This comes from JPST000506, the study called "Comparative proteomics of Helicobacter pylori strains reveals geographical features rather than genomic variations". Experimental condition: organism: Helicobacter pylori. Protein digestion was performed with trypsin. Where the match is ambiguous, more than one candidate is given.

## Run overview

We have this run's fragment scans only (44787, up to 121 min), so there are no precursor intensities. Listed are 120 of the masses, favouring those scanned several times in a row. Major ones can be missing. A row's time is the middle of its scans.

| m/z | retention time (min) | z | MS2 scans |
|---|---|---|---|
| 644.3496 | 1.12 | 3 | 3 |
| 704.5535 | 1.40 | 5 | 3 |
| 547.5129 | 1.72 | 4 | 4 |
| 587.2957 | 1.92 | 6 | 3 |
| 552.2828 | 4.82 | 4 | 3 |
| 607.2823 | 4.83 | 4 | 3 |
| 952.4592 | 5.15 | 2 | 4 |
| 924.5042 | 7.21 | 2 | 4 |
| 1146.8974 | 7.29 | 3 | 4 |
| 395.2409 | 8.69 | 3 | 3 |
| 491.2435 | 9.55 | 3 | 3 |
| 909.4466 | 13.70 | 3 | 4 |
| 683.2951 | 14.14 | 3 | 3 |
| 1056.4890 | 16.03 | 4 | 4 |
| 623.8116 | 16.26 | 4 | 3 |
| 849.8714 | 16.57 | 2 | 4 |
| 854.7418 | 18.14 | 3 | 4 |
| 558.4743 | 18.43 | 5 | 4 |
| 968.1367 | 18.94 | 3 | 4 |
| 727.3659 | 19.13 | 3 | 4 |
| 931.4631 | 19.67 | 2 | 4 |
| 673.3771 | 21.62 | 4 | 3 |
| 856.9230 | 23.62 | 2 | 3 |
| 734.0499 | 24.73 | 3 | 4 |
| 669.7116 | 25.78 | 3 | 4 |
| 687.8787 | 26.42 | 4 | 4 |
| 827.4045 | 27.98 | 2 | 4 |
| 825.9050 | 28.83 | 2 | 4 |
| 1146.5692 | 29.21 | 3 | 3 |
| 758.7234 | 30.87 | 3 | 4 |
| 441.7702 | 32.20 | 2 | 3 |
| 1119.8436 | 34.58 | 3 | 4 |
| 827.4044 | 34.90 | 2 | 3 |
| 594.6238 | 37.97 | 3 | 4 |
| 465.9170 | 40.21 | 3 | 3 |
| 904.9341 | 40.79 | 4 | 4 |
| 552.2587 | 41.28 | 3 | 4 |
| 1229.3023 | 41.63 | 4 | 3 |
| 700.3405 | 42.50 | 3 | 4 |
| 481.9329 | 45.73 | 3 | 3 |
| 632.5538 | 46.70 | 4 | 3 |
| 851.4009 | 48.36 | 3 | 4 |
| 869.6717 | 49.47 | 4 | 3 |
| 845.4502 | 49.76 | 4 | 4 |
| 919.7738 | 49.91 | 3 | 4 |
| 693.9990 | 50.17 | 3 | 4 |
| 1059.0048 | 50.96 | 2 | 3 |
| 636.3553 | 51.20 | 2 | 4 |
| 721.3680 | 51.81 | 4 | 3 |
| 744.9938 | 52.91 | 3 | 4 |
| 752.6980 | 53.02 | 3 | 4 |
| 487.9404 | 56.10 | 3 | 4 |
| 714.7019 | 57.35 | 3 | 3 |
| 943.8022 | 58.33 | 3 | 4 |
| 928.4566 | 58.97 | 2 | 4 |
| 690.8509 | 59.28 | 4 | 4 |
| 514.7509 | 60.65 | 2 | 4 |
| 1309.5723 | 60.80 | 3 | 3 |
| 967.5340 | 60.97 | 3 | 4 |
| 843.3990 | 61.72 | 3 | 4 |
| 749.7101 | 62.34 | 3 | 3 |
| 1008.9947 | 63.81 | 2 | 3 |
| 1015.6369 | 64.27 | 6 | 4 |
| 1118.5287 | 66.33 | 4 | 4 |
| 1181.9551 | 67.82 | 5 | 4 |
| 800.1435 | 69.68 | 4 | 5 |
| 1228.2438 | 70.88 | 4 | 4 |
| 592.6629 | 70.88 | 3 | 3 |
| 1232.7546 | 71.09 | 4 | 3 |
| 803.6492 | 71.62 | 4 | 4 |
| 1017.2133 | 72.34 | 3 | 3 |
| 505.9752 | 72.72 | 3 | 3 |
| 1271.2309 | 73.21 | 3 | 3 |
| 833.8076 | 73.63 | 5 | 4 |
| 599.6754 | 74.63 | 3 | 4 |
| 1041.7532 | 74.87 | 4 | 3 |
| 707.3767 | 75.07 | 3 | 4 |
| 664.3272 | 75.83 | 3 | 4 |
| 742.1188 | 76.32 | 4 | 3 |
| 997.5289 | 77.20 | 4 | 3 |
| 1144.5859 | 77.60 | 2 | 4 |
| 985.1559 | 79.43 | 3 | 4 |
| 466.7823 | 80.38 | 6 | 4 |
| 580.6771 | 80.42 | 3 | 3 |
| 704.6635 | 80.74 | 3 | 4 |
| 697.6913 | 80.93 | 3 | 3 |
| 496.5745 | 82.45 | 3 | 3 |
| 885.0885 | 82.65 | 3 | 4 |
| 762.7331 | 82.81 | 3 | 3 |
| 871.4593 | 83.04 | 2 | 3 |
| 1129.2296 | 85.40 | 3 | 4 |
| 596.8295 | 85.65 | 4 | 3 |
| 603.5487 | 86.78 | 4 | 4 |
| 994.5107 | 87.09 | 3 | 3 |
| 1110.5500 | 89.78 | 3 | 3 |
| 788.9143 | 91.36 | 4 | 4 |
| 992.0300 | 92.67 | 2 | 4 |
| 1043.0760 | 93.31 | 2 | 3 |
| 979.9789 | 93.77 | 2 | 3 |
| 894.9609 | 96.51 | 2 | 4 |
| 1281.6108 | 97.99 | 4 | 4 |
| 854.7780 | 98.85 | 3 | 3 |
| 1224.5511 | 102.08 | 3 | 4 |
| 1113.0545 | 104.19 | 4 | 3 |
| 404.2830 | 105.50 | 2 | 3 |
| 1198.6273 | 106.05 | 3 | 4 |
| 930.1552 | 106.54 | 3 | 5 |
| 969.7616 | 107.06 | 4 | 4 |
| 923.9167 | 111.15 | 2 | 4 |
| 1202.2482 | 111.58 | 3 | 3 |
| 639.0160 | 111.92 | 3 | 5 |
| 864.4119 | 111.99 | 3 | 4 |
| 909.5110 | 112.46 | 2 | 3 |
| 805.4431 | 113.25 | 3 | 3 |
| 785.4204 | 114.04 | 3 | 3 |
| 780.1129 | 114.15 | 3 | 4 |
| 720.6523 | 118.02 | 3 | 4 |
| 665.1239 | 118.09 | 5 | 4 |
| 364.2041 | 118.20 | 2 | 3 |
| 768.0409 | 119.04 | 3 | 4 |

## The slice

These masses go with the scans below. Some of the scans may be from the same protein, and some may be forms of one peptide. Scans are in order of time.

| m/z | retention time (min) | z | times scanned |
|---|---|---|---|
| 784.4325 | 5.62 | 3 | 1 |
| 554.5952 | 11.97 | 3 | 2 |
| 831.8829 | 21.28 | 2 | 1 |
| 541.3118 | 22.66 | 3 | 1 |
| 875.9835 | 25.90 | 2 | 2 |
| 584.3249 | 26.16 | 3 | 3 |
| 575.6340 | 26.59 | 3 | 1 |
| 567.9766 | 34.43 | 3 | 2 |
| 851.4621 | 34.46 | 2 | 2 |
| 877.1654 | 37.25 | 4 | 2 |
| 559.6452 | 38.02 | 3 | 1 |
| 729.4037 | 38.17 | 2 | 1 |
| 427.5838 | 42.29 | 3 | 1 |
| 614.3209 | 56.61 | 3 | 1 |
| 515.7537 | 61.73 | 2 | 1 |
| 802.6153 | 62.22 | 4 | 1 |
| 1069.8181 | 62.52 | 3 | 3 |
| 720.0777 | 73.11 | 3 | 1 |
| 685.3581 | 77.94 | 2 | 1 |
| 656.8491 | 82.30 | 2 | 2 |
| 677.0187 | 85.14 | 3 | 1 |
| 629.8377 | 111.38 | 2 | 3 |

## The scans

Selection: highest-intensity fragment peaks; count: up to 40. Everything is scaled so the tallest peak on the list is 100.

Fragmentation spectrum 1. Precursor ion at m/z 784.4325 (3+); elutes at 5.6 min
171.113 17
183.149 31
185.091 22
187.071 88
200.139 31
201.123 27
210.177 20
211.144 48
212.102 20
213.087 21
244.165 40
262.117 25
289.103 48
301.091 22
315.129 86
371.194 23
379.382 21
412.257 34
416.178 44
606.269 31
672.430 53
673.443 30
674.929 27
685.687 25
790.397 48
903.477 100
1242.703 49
Identified fragments: 672.43 [y6]; 1242.70 [y11]; 187.07 [b2 +DA]; 315.13 [b3 +Q]; 416.18 [b4 +T]; 371.19 [internal IQE]
First choice: DAQTPIIQELDVNNKPLLTTK 90%
From: Tetratricopeptide repeat protein (F7218_03780, A0A7K1NZZ4)

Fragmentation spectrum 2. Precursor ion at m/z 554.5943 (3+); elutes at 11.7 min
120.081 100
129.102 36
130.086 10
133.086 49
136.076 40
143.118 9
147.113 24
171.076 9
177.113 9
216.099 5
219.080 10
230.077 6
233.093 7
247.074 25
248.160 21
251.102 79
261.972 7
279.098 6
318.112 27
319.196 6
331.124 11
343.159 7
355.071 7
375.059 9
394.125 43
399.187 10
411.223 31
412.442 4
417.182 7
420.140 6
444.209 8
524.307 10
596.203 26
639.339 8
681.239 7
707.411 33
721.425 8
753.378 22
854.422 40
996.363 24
Identified fragments: 147.11 [y1 +K]; 248.16 [y2 +T]; 411.22 [y3 +Y]; 524.31 [y4 +I]; 639.34 [y5 +D]; 753.38 [y6 +N]; 854.42 [y7 +T]; 279.10 [b2 +DY]; 394.13 [b3 +D]; 596.20 [b5 +MA]; 129.10 [y1-18]; 130.09 [y1-17]; 251.10 [a2]; 216.10 [internal TN]; 219.08 [internal DM-28]; 230.08 [internal ND]; 247.07 [internal DM]; 318.11 [internal DMA]; 331.12 [internal TND]; 343.16 [internal NDI]; 417.18 [internal DMAV]; 444.21 [internal ITND]; 136.08 [immonium Y]
First choice: DYDMAVITNDIYTK 99%
From: Urease accessory protein UreG (ureG, Q09066)

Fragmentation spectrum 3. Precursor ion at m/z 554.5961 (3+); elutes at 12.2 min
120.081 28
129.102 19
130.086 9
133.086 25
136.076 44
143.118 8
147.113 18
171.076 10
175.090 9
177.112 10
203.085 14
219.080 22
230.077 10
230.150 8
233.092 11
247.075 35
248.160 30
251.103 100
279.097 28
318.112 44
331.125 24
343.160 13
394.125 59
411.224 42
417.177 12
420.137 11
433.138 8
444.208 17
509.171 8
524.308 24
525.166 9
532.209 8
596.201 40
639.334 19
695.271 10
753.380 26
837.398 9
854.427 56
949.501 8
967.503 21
Same precursor as scan 2. The peaks in common include that scan's b5, y1, y2, y3, y4, y5, y6 and y7.
Identified fragments: 147.11 [y1 +K]; 248.16 [y2 +T]; 411.22 [y3 +Y]; 524.31 [y4 +I]; 639.33 [y5 +D]; 753.38 [y6 +N]; 854.43 [y7 +T]; 967.50 [y8 +I]; 279.10 [b2 +DY]; 394.13 [b3 +D]; 525.17 [b4 +M]; 596.20 [b5 +A]; 695.27 [b6 +V]; 129.10 [y1-18]; 130.09 [y1-17]; 230.15 [y2-18]; 837.40 [y7-17]; 949.50 [y8-18]; 251.10 [a2]; 175.09 [internal MA-28]; 203.09 [internal MA]; 219.08 [internal DM-28]; 230.08 [internal ND]; 247.08 [internal DM]; 318.11 [internal DMA]; 331.13 [internal TND]; 343.16 [internal NDI]; 417.18 [internal DMAV]; 444.21 [internal ITND]; 136.08 [immonium Y]
First choice: DYDMAVITNDIYTK 99%
From: Urease accessory protein UreG (ureG, Q09066)

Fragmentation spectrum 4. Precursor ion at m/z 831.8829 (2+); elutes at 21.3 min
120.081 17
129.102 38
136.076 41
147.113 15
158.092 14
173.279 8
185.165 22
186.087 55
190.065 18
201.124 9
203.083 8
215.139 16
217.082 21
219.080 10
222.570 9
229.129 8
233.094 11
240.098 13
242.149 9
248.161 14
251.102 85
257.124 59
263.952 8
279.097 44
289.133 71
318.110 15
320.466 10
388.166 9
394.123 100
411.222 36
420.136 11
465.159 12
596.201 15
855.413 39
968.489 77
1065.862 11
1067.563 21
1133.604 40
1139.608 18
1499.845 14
Compared with scan 3, this peptide measures about 0.98 Da heavier. Recurring here: that scan's b2, b3, b5, y1, y2 and y3. Moved by the same mass: scan 3's y7 to 855.41, y8 to 968.49.
Identified fragments: 147.11 [y1 +K]; 248.16 [y2 +T]; 411.22 [y3 +Y]; 855.41 [y7]; 968.49 [y8 +I]; 1067.56 [y9 +V]; 279.10 [b2 +DY]; 394.12 [b3 +D]; 596.20 [b5 +MA]; 129.10 [y1-18]; 251.10 [a2]; 203.08 [internal MA]; 215.14 [internal IT]; 217.08 [internal TN[+0.9840]]; 318.11 [internal DMA]; 136.08 [immonium Y]
First choice: DYDMAVITN[+0.9840]DIYTK 95%
From: Urease accessory protein UreG (ureG, Q09066)

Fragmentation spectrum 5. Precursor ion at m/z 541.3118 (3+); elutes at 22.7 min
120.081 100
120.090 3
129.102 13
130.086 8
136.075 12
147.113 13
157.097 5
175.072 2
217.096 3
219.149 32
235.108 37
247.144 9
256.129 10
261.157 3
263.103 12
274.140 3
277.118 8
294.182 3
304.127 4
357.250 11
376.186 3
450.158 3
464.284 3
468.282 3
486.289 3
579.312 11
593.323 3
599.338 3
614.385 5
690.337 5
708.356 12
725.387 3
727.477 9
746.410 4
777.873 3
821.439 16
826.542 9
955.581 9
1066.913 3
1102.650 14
Identified fragments: 147.11 [y1 +K]; 357.25 [y3 +PL]; 486.29 [y4 +E]; 614.39 [y5 +K]; 727.48 [y6 +I]; 826.54 [y7 +V]; 955.58 [y8 +E]; 1102.65 [y9 +F]; 247.14 [b2 +VF]; 129.10 [y1-18]; 130.09 [y1-17]; 468.28 [y4-18]; 219.15 [a2]; 175.07 [internal SS]; 217.10 [internal FS-18]; 235.11 [internal FS]; 256.13 [internal SSV-18]; 274.14 [internal SSV]; 277.12 [internal FE]; 376.19 [internal VFE]; 120.08 [immonium F]
First choice: VFSSVFEVIKEPLK 99%
From: Ribosomal RNA small subunit methyltransferase A (rsmA, A0AB36S2E4)

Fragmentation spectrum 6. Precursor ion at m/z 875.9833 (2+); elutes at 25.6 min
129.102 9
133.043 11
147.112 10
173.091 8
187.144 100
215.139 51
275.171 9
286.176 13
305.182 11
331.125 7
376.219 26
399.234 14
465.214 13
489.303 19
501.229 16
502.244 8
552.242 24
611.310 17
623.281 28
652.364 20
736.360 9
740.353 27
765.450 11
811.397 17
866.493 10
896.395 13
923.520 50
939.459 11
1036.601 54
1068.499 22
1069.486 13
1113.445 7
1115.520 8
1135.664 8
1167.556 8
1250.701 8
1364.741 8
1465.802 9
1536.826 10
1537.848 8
Identified fragments: 147.11 [y1 +K]; 275.17 [y2 +Q]; 376.22 [y3 +T]; 489.30 [y4 +L]; 652.36 [y5 +Y]; 765.45 [y6 +L]; 866.49 [y7 +T]; 923.52 [y8 +G]; 1036.60 [y9 +L]; 1135.66 [y10 +V]; 1364.74 [y12 +DN]; 1465.80 [y13 +T]; 1536.83 [y14 +A]; 215.14 [b2 +TI]; 286.18 [b3 +A]; 129.10 [y1-18]; 187.14 [a2]; 173.09 [internal AT]; 331.13 [internal TDN]
First choice: TIATDNVLGTLYLTQK 99%
From: ATP-dependent nuclease subunit B (HK440_02265, A0AAE7DTI2)
Probably mixed in: RIEPDEAQEVFELDRC[+57.0215]IEC[+57.0215]GC[+57.0215]C[+57.0215]IASC[+57.0215]GTK [z=4] - 305.18 [y3]; 399.23 [b3]; 465.21 [y4]; 552.24 [y5]; 611.31 [b5]; 623.28 [y6]; 736.36 [y7]; 740.35 [b6]; 811.40 [b7]; 896.40 [y8]; 939.46 [b8]; 1068.50 [b9]; 1113.45 [y10]; 1167.56 [b10]

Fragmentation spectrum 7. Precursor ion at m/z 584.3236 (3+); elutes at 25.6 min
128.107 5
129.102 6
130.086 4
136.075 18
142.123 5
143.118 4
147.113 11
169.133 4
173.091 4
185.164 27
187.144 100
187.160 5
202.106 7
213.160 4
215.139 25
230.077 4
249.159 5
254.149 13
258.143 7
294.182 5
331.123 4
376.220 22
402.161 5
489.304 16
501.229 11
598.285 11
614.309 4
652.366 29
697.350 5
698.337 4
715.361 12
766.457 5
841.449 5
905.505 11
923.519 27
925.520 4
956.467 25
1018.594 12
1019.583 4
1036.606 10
Same neutral mass as scan 6, in a different charge state and at about the same time. Recurring here: scan 6's b2, y1, y3, y4, y5, y8 and y9.
Identified fragments: 147.11 [y1 +K]; 376.22 [y3 +TQ]; 489.30 [y4 +L]; 652.37 [y5 +Y]; 923.52 [y8 +GTL]; 1036.61 [y9 +L]; 215.14 [b2 +TI]; 715.36 [b7]; 129.10 [y1-18]; 130.09 [y1-17]; 258.14 [y2-17]; 905.51 [y8-18]; 1018.59 [y9-18]; 1019.58 [y9-17]; 598.29 [b6-18]; 697.35 [b7-18]; 698.34 [b7-17]; 187.14 [a2]; 173.09 [internal AT]; 185.16 [internal VL-28]; 213.16 [internal VL]; 230.08 [internal DN]; 331.12 [internal TDN]; 402.16 [internal ATDN]; 136.08 [immonium Y]
First choice: TIATDNVLGTLYLTQK 90%
From: ATP-dependent nuclease subunit B (HK440_02265, A0AAE7DTI2)

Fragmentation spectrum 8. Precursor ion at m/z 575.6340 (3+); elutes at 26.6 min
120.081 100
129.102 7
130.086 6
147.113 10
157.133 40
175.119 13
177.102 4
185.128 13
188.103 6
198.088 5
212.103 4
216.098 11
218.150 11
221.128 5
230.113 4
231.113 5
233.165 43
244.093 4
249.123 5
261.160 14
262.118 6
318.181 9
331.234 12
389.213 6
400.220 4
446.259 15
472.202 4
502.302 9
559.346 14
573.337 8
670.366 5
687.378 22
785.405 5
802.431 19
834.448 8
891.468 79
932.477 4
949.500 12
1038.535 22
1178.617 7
Identified fragments: 147.11 [y1 +K]; 218.15 [y2 +A]; 331.23 [y3 +L]; 446.26 [y4 +D]; 559.35 [y5 +L]; 802.43 [y7 +NE]; 949.50 [y8 +F]; 185.13 [b2 +AL]; 400.22 [b4 +NT]; 129.10 [y1-18]; 130.09 [y1-17]; 785.41 [y7-17]; 932.48 [y8-17]; 157.13 [a2]; 188.10 [internal NT-28]; 198.09 [internal NT-18]; 212.10 [internal TQ-18]; 216.10 [internal NT]; 221.13 [internal TF-28]; 230.11 [internal TQ]; 231.11 [internal TF-18]; 244.09 [internal NE]; 249.12 [internal TF]; 262.12 [internal FN]; 472.20 [internal NELD]; 120.08 [immonium F]
First choice: ALNTFTQFNELDLAK 99%
From: ATP-dependent nuclease subunit B (HK440_02265, A0AAE7DTI2)
Probably mixed in: IFGFNALVDR [z=2] - 175.12 [y1]; 261.16 [b2]; 318.18 [b3]; 389.21 [y3]; 502.30 [y4]; 573.34 [y5]; 687.38 [y6]; 834.45 [y7]; 891.47 [y8]; 1038.54 [y9]

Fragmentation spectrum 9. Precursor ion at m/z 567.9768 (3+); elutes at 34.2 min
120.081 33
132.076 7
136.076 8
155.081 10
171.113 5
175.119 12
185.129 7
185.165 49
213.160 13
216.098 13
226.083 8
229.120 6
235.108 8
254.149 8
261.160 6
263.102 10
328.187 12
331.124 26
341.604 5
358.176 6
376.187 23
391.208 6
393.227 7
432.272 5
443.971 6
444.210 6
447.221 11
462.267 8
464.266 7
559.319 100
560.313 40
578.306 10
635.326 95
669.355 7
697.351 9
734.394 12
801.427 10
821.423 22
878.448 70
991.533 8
Identified fragments: 175.12 [y1 +R]; 462.27 [y4 +TSV]; 559.32 [y5 +P]; 801.43 [y7 +NQ]; 213.16 [b2 +VL]; 328.19 [b3 +D]; 185.17 [a2]; 376.19 [internal LDF]; 447.22 [internal DFLA]; 120.08 [immonium F]
First choice: VLDFLALENQPTSVR 90%
From: Ribosomal RNA small subunit methyltransferase A (rsmA, A0AB36S2E4)

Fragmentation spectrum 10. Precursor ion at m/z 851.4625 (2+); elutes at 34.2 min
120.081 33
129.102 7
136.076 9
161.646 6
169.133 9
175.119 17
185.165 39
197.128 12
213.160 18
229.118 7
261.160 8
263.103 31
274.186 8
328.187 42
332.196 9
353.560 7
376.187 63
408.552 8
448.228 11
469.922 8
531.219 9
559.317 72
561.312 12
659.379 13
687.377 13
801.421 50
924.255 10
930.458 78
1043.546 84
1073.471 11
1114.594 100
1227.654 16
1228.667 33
The same neutral mass as scan 9, in a different charge state and at about the same time. Shared peaks include that scan's b2, b3, y1, y5 and y7.
Identified fragments: 175.12 [y1 +R]; 274.19 [y2 +V]; 559.32 [y5 +PTS]; 687.38 [y6 +Q]; 801.42 [y7 +N]; 930.46 [y8 +E]; 1043.55 [y9 +L]; 1114.59 [y10 +A]; 1227.65 [y11 +L]; 213.16 [b2 +VL]; 328.19 [b3 +D]; 659.38 [b6 +FLA]; 185.17 [a2]; 229.12 [internal LD]; 261.16 [internal FL]; 263.10 [internal DF]; 332.20 [internal FLA]; 376.19 [internal LDF]; 120.08 [immonium F]
First choice: VLDFLALENQPTSVR 99%
From: Ribosomal RNA small subunit methyltransferase A (rsmA, A0AB36S2E4)

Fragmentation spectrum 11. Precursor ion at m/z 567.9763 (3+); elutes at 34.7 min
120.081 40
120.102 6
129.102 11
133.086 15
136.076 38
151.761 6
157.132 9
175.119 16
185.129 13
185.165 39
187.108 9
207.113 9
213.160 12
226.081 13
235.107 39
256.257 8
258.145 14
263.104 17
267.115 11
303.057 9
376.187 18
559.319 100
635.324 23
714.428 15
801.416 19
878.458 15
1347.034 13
Same precursor as scan 9. Shared peaks include that scan's b2, y1, y5 and y7.
Identified fragments: 175.12 [y1 +R]; 559.32 [y5]; 801.42 [y7 +NQ]; 213.16 [b2 +VL]; 185.17 [a2]; 157.13 [internal LA-28]; 185.13 [internal LA]; 187.11 [internal SV]; 235.11 [internal DF-28]; 263.10 [internal DF]; 376.19 [internal LDF]; 120.08 [immonium F]
First choice: VLDFLALENQPTSVR 90%
From: Ribosomal RNA small subunit methyltransferase A (rsmA, A0AB36S2E4)

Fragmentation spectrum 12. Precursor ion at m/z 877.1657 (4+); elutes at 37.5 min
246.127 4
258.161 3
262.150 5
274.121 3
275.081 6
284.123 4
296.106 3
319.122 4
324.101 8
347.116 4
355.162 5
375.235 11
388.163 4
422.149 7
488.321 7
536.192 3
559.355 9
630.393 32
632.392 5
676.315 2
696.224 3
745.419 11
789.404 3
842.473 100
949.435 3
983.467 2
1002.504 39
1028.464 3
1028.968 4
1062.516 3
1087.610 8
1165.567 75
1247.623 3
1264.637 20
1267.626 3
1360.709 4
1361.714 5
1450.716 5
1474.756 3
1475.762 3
Identified fragments: 262.15 [y2 +SR]; 375.24 [y3 +L]; 488.32 [y4 +I]; 559.36 [y5 +A]; 630.39 [y6 +A]; 745.42 [y7 +D]; 842.47 [y8 +P]; 1002.50 [y9 +C[+57.0215]]; 1165.57 [y10 +Y]; 1264.64 [y11 +V]; 1450.72 [y12 +W]; 632.39 [b6]; 1087.61 [b10]; 1247.62 [b11 +C[+57.0215]]; 1360.71 [b12 +I]; 1474.76 [b13 +N]; 1028.46 [b17^2+]; 246.13 [internal IC[+57.0215]-28]; 274.12 [internal IC[+57.0215]]; 275.08 [internal NC[+57.0215]]; 284.12 [internal PDA]; 296.11 [internal YC[+57.0215]-28]; 319.12 [internal C[+57.0215]W-28]; 324.10 [internal YC[+57.0215]]; 347.12 [internal C[+57.0215]W]; 355.16 [internal PDAA]; 388.16 [internal NIC[+57.0215]]; 422.15 [internal NC[+57.0215]F]; 536.19 [internal NC[+57.0215]FN]; 676.32 [internal PVHNNN]; 1028.97 [b17^2+ 13C]; 1361.71 [b12 13C]; 1475.76 [b13 13C]
First choice: VAKPVHNNNIC[+57.0215]INC[+57.0215]FNC[+57.0215]WVYC[+57.0215]PDAAILSR 99%
From: 4Fe-4S binding protein (porD, G5EAS0)

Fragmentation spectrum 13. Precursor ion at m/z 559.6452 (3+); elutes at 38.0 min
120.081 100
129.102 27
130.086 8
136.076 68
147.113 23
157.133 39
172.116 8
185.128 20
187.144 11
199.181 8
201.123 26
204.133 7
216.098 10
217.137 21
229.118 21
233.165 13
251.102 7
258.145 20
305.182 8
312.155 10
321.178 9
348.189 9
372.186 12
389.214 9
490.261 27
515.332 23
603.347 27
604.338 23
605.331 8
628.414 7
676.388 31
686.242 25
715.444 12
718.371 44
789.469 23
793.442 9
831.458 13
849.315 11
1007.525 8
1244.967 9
Identified fragments: 147.11 [y1 +K]; 389.21 [y3 +NQ]; 490.26 [y4 +T]; 603.35 [y5 +L]; 718.37 [y6 +D]; 831.46 [y7 +L]; 185.13 [b2 +AL]; 348.19 [b3 +Y]; 129.10 [y1-18]; 130.09 [y1-17]; 258.15 [y2-17]; 372.19 [y3-17]; 157.13 [a2]; 201.12 [internal LD-28]; 216.10 [internal QS]; 229.12 [internal LD]; 136.08 [immonium Y]
First choice: ALYLQSGLLDLTNQK 99%
From: Tetratricopeptide repeat protein (F7218_03780, A0A7K1NZZ4)

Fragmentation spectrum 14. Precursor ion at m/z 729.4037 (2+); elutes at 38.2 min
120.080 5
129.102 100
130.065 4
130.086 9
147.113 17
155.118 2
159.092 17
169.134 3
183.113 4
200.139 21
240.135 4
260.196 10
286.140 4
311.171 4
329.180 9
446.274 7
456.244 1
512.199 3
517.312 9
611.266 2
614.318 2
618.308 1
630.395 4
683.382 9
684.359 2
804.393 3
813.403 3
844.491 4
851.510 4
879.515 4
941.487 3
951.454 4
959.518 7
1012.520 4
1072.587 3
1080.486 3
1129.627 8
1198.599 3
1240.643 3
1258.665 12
Identified fragments: 147.11 [y1 +K]; 260.20 [y2 +I]; 446.27 [y3 +W]; 517.31 [y4 +A]; 630.40 [y5 +I]; 844.49 [y7 +DV]; 959.52 [y8 +D]; 1072.59 [y9 +L]; 1129.63 [y10 +G]; 1258.67 [y11 +E]; 200.14 [b2 +AK]; 329.18 [b3 +E]; 614.32 [b6 +GLD]; 941.49 [b9 +DVI]; 1012.52 [b10 +A]; 1198.60 [b11 +W]; 129.10 [y1-18]; 130.09 [y1-17]; 1240.64 [y11-18]; 183.11 [b2-17]; 311.17 [b3-18]; 286.14 [internal GLD]; 159.09 [immonium W]
First choice: AKEGLDDVIAWIK 99%
From: Urease accessory protein UreG (ureG, Q09066)

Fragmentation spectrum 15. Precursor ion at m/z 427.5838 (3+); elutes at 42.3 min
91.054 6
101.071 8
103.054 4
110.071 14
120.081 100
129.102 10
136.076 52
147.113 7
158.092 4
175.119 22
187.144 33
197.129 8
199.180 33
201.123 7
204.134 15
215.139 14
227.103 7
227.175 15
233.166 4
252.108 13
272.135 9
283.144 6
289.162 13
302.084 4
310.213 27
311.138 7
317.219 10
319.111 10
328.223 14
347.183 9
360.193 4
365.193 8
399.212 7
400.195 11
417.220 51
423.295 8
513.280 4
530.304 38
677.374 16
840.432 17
Identified fragments: 175.12 [y1 +R]; 289.16 [y2 +N]; 417.22 [y3 +Q]; 530.30 [y4 +L]; 677.37 [y5 +F]; 840.43 [y6 +Y]; 227.18 [b2 +LI]; 328.22 [b3 +T]; 158.09 [y1-17]; 272.14 [y2-17]; 399.21 [y3-18]; 400.20 [y3-17]; 513.28 [y4-17]; 310.21 [b3-18]; 423.30 [b4-18]; 199.18 [a2]; 187.14 [internal IT-28]; 197.13 [internal IT-18]; 215.14 [internal IT]; 283.14 [internal YF-28]; 311.14 [internal YF]; 101.07 [immonium Q]; 120.08 [immonium F]; 136.08 [immonium Y]
First choice: LITIYFLQNR 99%
From: ATP-dependent nuclease subunit B (HK440_02265, A0AAE7DTI2)

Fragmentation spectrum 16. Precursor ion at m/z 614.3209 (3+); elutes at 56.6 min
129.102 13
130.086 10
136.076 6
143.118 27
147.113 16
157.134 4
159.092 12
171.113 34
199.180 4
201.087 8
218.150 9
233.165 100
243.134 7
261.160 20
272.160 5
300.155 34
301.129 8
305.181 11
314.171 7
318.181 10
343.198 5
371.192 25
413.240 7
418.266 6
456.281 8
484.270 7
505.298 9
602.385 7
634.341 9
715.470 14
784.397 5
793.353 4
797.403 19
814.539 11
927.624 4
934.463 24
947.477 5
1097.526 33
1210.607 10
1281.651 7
Identified fragments: 147.11 [y1 +K]; 218.15 [y2 +A]; 305.18 [y3 +S]; 418.27 [y4 +L]; 505.30 [y5 +S]; 634.34 [y6 +E]; 797.40 [y7 +Y]; 934.46 [y8 +H]; 1097.53 [y9 +Y]; 1210.61 [y10 +I]; 1281.65 [y11 +A]; 261.16 [b2 +FL]; 318.18 [b3 +G]; 129.10 [y1-18]; 130.09 [y1-17]; 233.17 [a2]; 143.12 [internal LG-28]; 171.11 [internal LG]; 201.09 [internal EA]; 243.13 [internal LE]; 272.16 [internal LSA]; 300.16 [internal GLE]; 301.13 [internal YH]; 314.17 [internal LEA]; 371.19 [internal GLEA]; 413.24 [internal LGLE]; 136.08 [immonium Y]
First choice: FLGLEAIYHYESLSAK 99%
From: ATP-dependent nuclease subunit B (HK440_02265, A0AAE7DTI2)

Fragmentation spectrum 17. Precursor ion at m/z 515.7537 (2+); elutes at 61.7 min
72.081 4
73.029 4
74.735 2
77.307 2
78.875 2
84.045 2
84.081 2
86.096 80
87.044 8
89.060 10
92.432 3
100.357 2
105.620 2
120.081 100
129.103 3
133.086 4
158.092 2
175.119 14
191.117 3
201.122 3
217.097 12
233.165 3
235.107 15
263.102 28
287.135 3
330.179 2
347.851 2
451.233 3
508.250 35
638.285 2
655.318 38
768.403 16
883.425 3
Identified fragments: 175.12 [y1 +R]; 451.23 [y3 +FE]; 508.25 [y4 +G]; 655.32 [y5 +F]; 768.40 [y6 +L]; 883.43 [y7 +D]; 263.10 [b2 +FD]; 158.09 [y1-17]; 287.14 [y2-17]; 235.11 [a2]; 84.05 [immonium E-18]; 86.10 [immonium L/I]; 120.08 [immonium F]
First choice: FDLFGFER 99%
From: a variant or close relative of Threonine synthase (thrC, O24924)

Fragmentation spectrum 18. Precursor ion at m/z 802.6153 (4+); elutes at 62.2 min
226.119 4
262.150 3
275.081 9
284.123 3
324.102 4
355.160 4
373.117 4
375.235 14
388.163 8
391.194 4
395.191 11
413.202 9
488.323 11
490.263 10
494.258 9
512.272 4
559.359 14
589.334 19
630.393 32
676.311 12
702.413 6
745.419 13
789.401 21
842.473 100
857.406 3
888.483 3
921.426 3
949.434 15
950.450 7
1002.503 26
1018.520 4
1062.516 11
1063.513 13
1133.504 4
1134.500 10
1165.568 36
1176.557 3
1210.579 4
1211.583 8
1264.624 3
Compared with scan 12, this peptide measures about 298.20 Da lighter. Recurring here: scan 12's y3, y4, y5, y6, y7, y8, y9 and y10. Shifted by that mass: scan 12's b10 to 789.40 (b7 here), b11 to 949.43 (b8 here), b12 to 1062.52 (b9 here), b13 to 1176.56 (b10 here).
Identified fragments: 262.15 [y2 +SR]; 375.24 [y3 +L]; 488.32 [y4 +I]; 559.36 [y5 +A]; 630.39 [y6 +A]; 745.42 [y7 +D]; 842.47 [y8 +P]; 1002.50 [y9 +C[+57.0215]]; 1165.57 [y10 +Y]; 676.31 [b6]; 789.40 [b7 +I]; 949.43 [b8 +C[+57.0215]]; 1062.52 [b9 +I]; 1176.56 [b10 +N]; 275.08 [internal NC[+57.0215]]; 284.12 [internal PDA]; 324.10 [internal YC[+57.0215]]; 355.16 [internal PDAA]; 373.12 [internal C[+57.0215]PD]; 388.16 [internal NIC[+57.0215]]; 1063.51 [b9 13C]
First choice: PVHNNNIC[+57.0215]INC[+57.0215]FNC[+57.0215]WVYC[+57.0215]PDAAILSR 99%
From: 4Fe-4S binding protein (porD, G5EAS0)

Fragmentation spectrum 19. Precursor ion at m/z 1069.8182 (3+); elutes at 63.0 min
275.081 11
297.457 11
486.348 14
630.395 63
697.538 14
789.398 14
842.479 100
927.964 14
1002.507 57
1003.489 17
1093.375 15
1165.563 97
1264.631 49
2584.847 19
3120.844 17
Same neutral mass as scan 18, at another charge. Recurring here: scan 18's b7, y6, y8, y9 and y10.
Identified fragments: 630.40 [y6]; 842.48 [y8 +PD]; 1002.51 [y9 +C[+57.0215]]; 1165.56 [y10 +Y]; 1264.63 [y11 +V]; 789.40 [b7]; 275.08 [internal NC[+57.0215]]
First choice: PVHNNNIC[+57.0215]INC[+57.0215]FNC[+57.0215]WVYC[+57.0215]PDAAILSR 60%
From: 4Fe-4S binding protein (porD, G5EAS0), if the peptide is right

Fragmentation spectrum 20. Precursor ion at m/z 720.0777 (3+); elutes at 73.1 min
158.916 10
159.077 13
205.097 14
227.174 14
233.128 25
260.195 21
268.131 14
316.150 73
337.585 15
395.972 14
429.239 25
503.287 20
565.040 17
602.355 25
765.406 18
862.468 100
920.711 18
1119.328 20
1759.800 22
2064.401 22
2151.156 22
Identified fragments: 260.20 [y2 +LK]; 503.29 [y5 +GAD]; 602.36 [y6 +V]; 765.41 [y7 +Y]; 862.47 [y8 +P]; 316.15 [b3 +SDL]; 429.24 [b4 +L]; 227.17 [internal LL]
First choice: SDLLVINKIDLAPYVGADLK picked at isotope +1 90%
From: Urease accessory protein UreG (ureG, Q09066)

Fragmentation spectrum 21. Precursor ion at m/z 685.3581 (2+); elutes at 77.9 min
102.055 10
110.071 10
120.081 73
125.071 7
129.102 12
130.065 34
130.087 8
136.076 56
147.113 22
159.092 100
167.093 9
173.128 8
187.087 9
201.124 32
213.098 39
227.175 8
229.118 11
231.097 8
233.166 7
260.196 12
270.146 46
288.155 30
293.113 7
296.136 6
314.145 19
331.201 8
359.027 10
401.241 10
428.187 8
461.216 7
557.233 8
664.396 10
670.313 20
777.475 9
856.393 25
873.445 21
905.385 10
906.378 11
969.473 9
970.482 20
Identified fragments: 213.10 [y1 +H[+57.0215]]; 314.15 [y2 +T]; 428.19 [y3 +N]; 557.23 [y4 +E]; 670.31 [y5 +L]; 856.39 [y6 +W]; 969.47 [y7 +L]; 288.16 [b3 +SSI]; 401.24 [b4 +L]; 296.14 [y2-18]; 270.15 [b3-18]; 173.13 [internal SI-28]; 201.12 [internal SI]; 227.18 [internal IL]; 102.06 [immonium E]; 110.07 [immonium H]; 159.09 [immonium W]
First choice: SSILLWLENTH[+57.0215] 90%
From: a variant or close relative of Threonine synthase (thrC, O24924)

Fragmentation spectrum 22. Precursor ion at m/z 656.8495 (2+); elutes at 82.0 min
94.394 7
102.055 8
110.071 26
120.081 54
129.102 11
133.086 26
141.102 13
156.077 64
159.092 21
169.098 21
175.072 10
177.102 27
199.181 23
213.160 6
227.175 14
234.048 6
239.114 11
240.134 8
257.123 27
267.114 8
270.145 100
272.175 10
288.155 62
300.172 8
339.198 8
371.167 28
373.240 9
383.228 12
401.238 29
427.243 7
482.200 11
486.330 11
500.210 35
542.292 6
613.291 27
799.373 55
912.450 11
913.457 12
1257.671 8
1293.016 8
Relative to scan 21, the neutral mass is about 57.02 Da lighter. Shared peaks include scan 21's b3 and b4. Shifted by that mass: that scan's y1 to 156.08, y2 to 257.12, y3 to 371.17, y4 to 500.21, y5 to 613.29.
Identified fragments: 156.08 [y1 +H]; 257.12 [y2 +T]; 371.17 [y3 +N]; 500.21 [y4 +E]; 613.29 [y5 +L]; 799.37 [y6 +W]; 912.45 [y7 +L]; 175.07 [b2 +SS]; 288.16 [b3 +I]; 401.24 [b4 +L]; 239.11 [y2-18]; 482.20 [y4-18]; 270.15 [b3-18]; 383.23 [b4-18]; 199.18 [internal IL-28]; 227.18 [internal IL]; 272.18 [internal LW-28]; 300.17 [internal LW]; 102.06 [immonium E]; 110.07 [immonium H]; 159.09 [immonium W]; 913.46 [y7 13C]
First choice: SSILLWLENTH 99%
From: a variant or close relative of Threonine synthase (thrC, O24924)

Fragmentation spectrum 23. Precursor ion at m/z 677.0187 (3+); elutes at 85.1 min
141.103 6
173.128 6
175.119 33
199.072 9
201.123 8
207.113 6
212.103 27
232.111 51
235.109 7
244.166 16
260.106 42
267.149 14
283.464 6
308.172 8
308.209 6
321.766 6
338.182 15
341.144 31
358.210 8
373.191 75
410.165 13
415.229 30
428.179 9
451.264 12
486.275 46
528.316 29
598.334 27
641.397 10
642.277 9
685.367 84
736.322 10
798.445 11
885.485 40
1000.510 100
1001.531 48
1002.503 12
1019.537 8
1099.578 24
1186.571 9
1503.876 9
Identified fragments: no ion series assigned
First choice: unidentified

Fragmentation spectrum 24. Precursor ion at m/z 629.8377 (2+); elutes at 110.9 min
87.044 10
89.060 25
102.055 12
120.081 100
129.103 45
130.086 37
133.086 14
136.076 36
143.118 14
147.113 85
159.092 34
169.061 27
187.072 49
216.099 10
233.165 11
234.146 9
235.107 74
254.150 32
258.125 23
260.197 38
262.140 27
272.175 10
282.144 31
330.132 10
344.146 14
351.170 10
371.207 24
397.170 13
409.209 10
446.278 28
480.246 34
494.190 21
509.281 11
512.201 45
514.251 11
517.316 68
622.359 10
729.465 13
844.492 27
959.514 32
Compared with scan 14, the neutral mass is about 199.13 Da lighter. The peaks in common include scan 14's y1, y2, y3, y4, y7 and y8.
Identified fragments: 147.11 [y1 +K]; 260.20 [y2 +I]; 446.28 [y3 +W]; 517.32 [y4 +A]; 729.47 [y6 +VI]; 844.49 [y7 +D]; 959.51 [y8 +D]; 187.07 [b2 +EG]; 129.10 [y1-18]; 130.09 [y1-17]; 169.06 [b2-18]; 282.14 [b3-18]; 397.17 [b4-18]; 512.20 [b5-18]; 102.06 [a1]; 258.13 [internal AW]; 330.13 [internal DDV]; 344.15 [internal LDD]; 371.21 [internal IAW]; 159.09 [immonium W]
First choice: EGLDDVIAWIK 99%
From: Urease accessory protein UreG (ureG, Q09066)

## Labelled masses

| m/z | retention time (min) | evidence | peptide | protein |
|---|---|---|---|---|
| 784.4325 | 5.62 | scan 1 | DAQTPIIQELDVNNKPLLTTK | Tetratricopeptide repeat protein (A0A7K1NZZ4) |
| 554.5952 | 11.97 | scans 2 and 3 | DYDMAVITNDIYTK | ureG |
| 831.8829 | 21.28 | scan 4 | DYDMAVITN[+0.9840]DIYTK | ureG |
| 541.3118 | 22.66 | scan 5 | VFSSVFEVIKEPLK | rsmA |
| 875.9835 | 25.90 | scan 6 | TIATDNVLGTLYLTQK | ATP-dependent nuclease subunit B (A0AAE7DTI2) |
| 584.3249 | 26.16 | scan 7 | TIATDNVLGTLYLTQK | ATP-dependent nuclease subunit B (A0AAE7DTI2) |
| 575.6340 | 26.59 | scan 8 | ALNTFTQFNELDLAK | ATP-dependent nuclease subunit B (A0AAE7DTI2) |
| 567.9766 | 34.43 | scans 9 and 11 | VLDFLALENQPTSVR | rsmA |
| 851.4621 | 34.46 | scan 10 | VLDFLALENQPTSVR | rsmA |
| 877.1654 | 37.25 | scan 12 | VAKPVHNNNIC[+57.0215]INC[+57.0215]FNC[+57.0215]WVYC[+57.0215]PDAAILSR | porD |
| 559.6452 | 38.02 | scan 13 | ALYLQSGLLDLTNQK | Tetratricopeptide repeat protein (A0A7K1NZZ4) |
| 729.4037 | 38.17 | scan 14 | AKEGLDDVIAWIK | ureG |
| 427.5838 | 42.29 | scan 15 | LITIYFLQNR | ATP-dependent nuclease subunit B (A0AAE7DTI2) |
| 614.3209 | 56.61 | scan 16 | FLGLEAIYHYESLSAK | ATP-dependent nuclease subunit B (A0AAE7DTI2) |
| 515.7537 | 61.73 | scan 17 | FDLFGFER | a variant or close relative of thrC |
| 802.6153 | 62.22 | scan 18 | PVHNNNIC[+57.0215]INC[+57.0215]FNC[+57.0215]WVYC[+57.0215]PDAAILSR | porD |
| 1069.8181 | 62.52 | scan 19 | PVHNNNIC[+57.0215]INC[+57.0215]FNC[+57.0215]WVYC[+57.0215]PDAAILSR (uncertain) | porD, if the peptide is right |
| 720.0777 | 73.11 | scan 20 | SDLLVINKIDLAPYVGADLK picked at isotope +1 | ureG |
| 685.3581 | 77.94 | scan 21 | SSILLWLENTH[+57.0215] | a variant or close relative of thrC |
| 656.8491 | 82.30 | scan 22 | SSILLWLENTH | a variant or close relative of thrC |
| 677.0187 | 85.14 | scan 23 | unknown | - |
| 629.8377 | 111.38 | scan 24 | EGLDDVIAWIK | ureG |

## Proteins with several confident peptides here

- Scans 1 and 13: 2 peptides of Tetratricopeptide repeat protein (F7218_03780, A0A7K1NZZ4). These scans cover residues 173-193 and 751-765 of its 803 residues.
- Scans 2, 3, 4, 14, 20 and 24: 4 peptides of Urease accessory protein UreG (ureG, Q09066). These scans cover residues 28-41, 139-158 and 180-192 of its 199 residues.
- Scans 5, 9, 10 and 11: 2 peptides of Ribosomal RNA small subunit methyltransferase A (rsmA, A0AB36S2E4). These scans cover residues 171-184 and 240-254 of its 271 residues.
- Scans 6, 7, 8, 15 and 16: 4 peptides of ATP-dependent nuclease subunit B (HK440_02265, A0AAE7DTI2). These scans cover residues 130-145, 170-179, 204-218 and 293-308 of its 431 residues.
- Scans 12 and 18: 2 peptides of 4Fe-4S binding protein (porD, G5EAS0). These scans cover residues 48-76 of its 130 residues. Scan 19 may belong here too.
- Scans 17, 21 and 22: 2 peptides of Threonine synthase (thrC, O24924) or of its close relatives.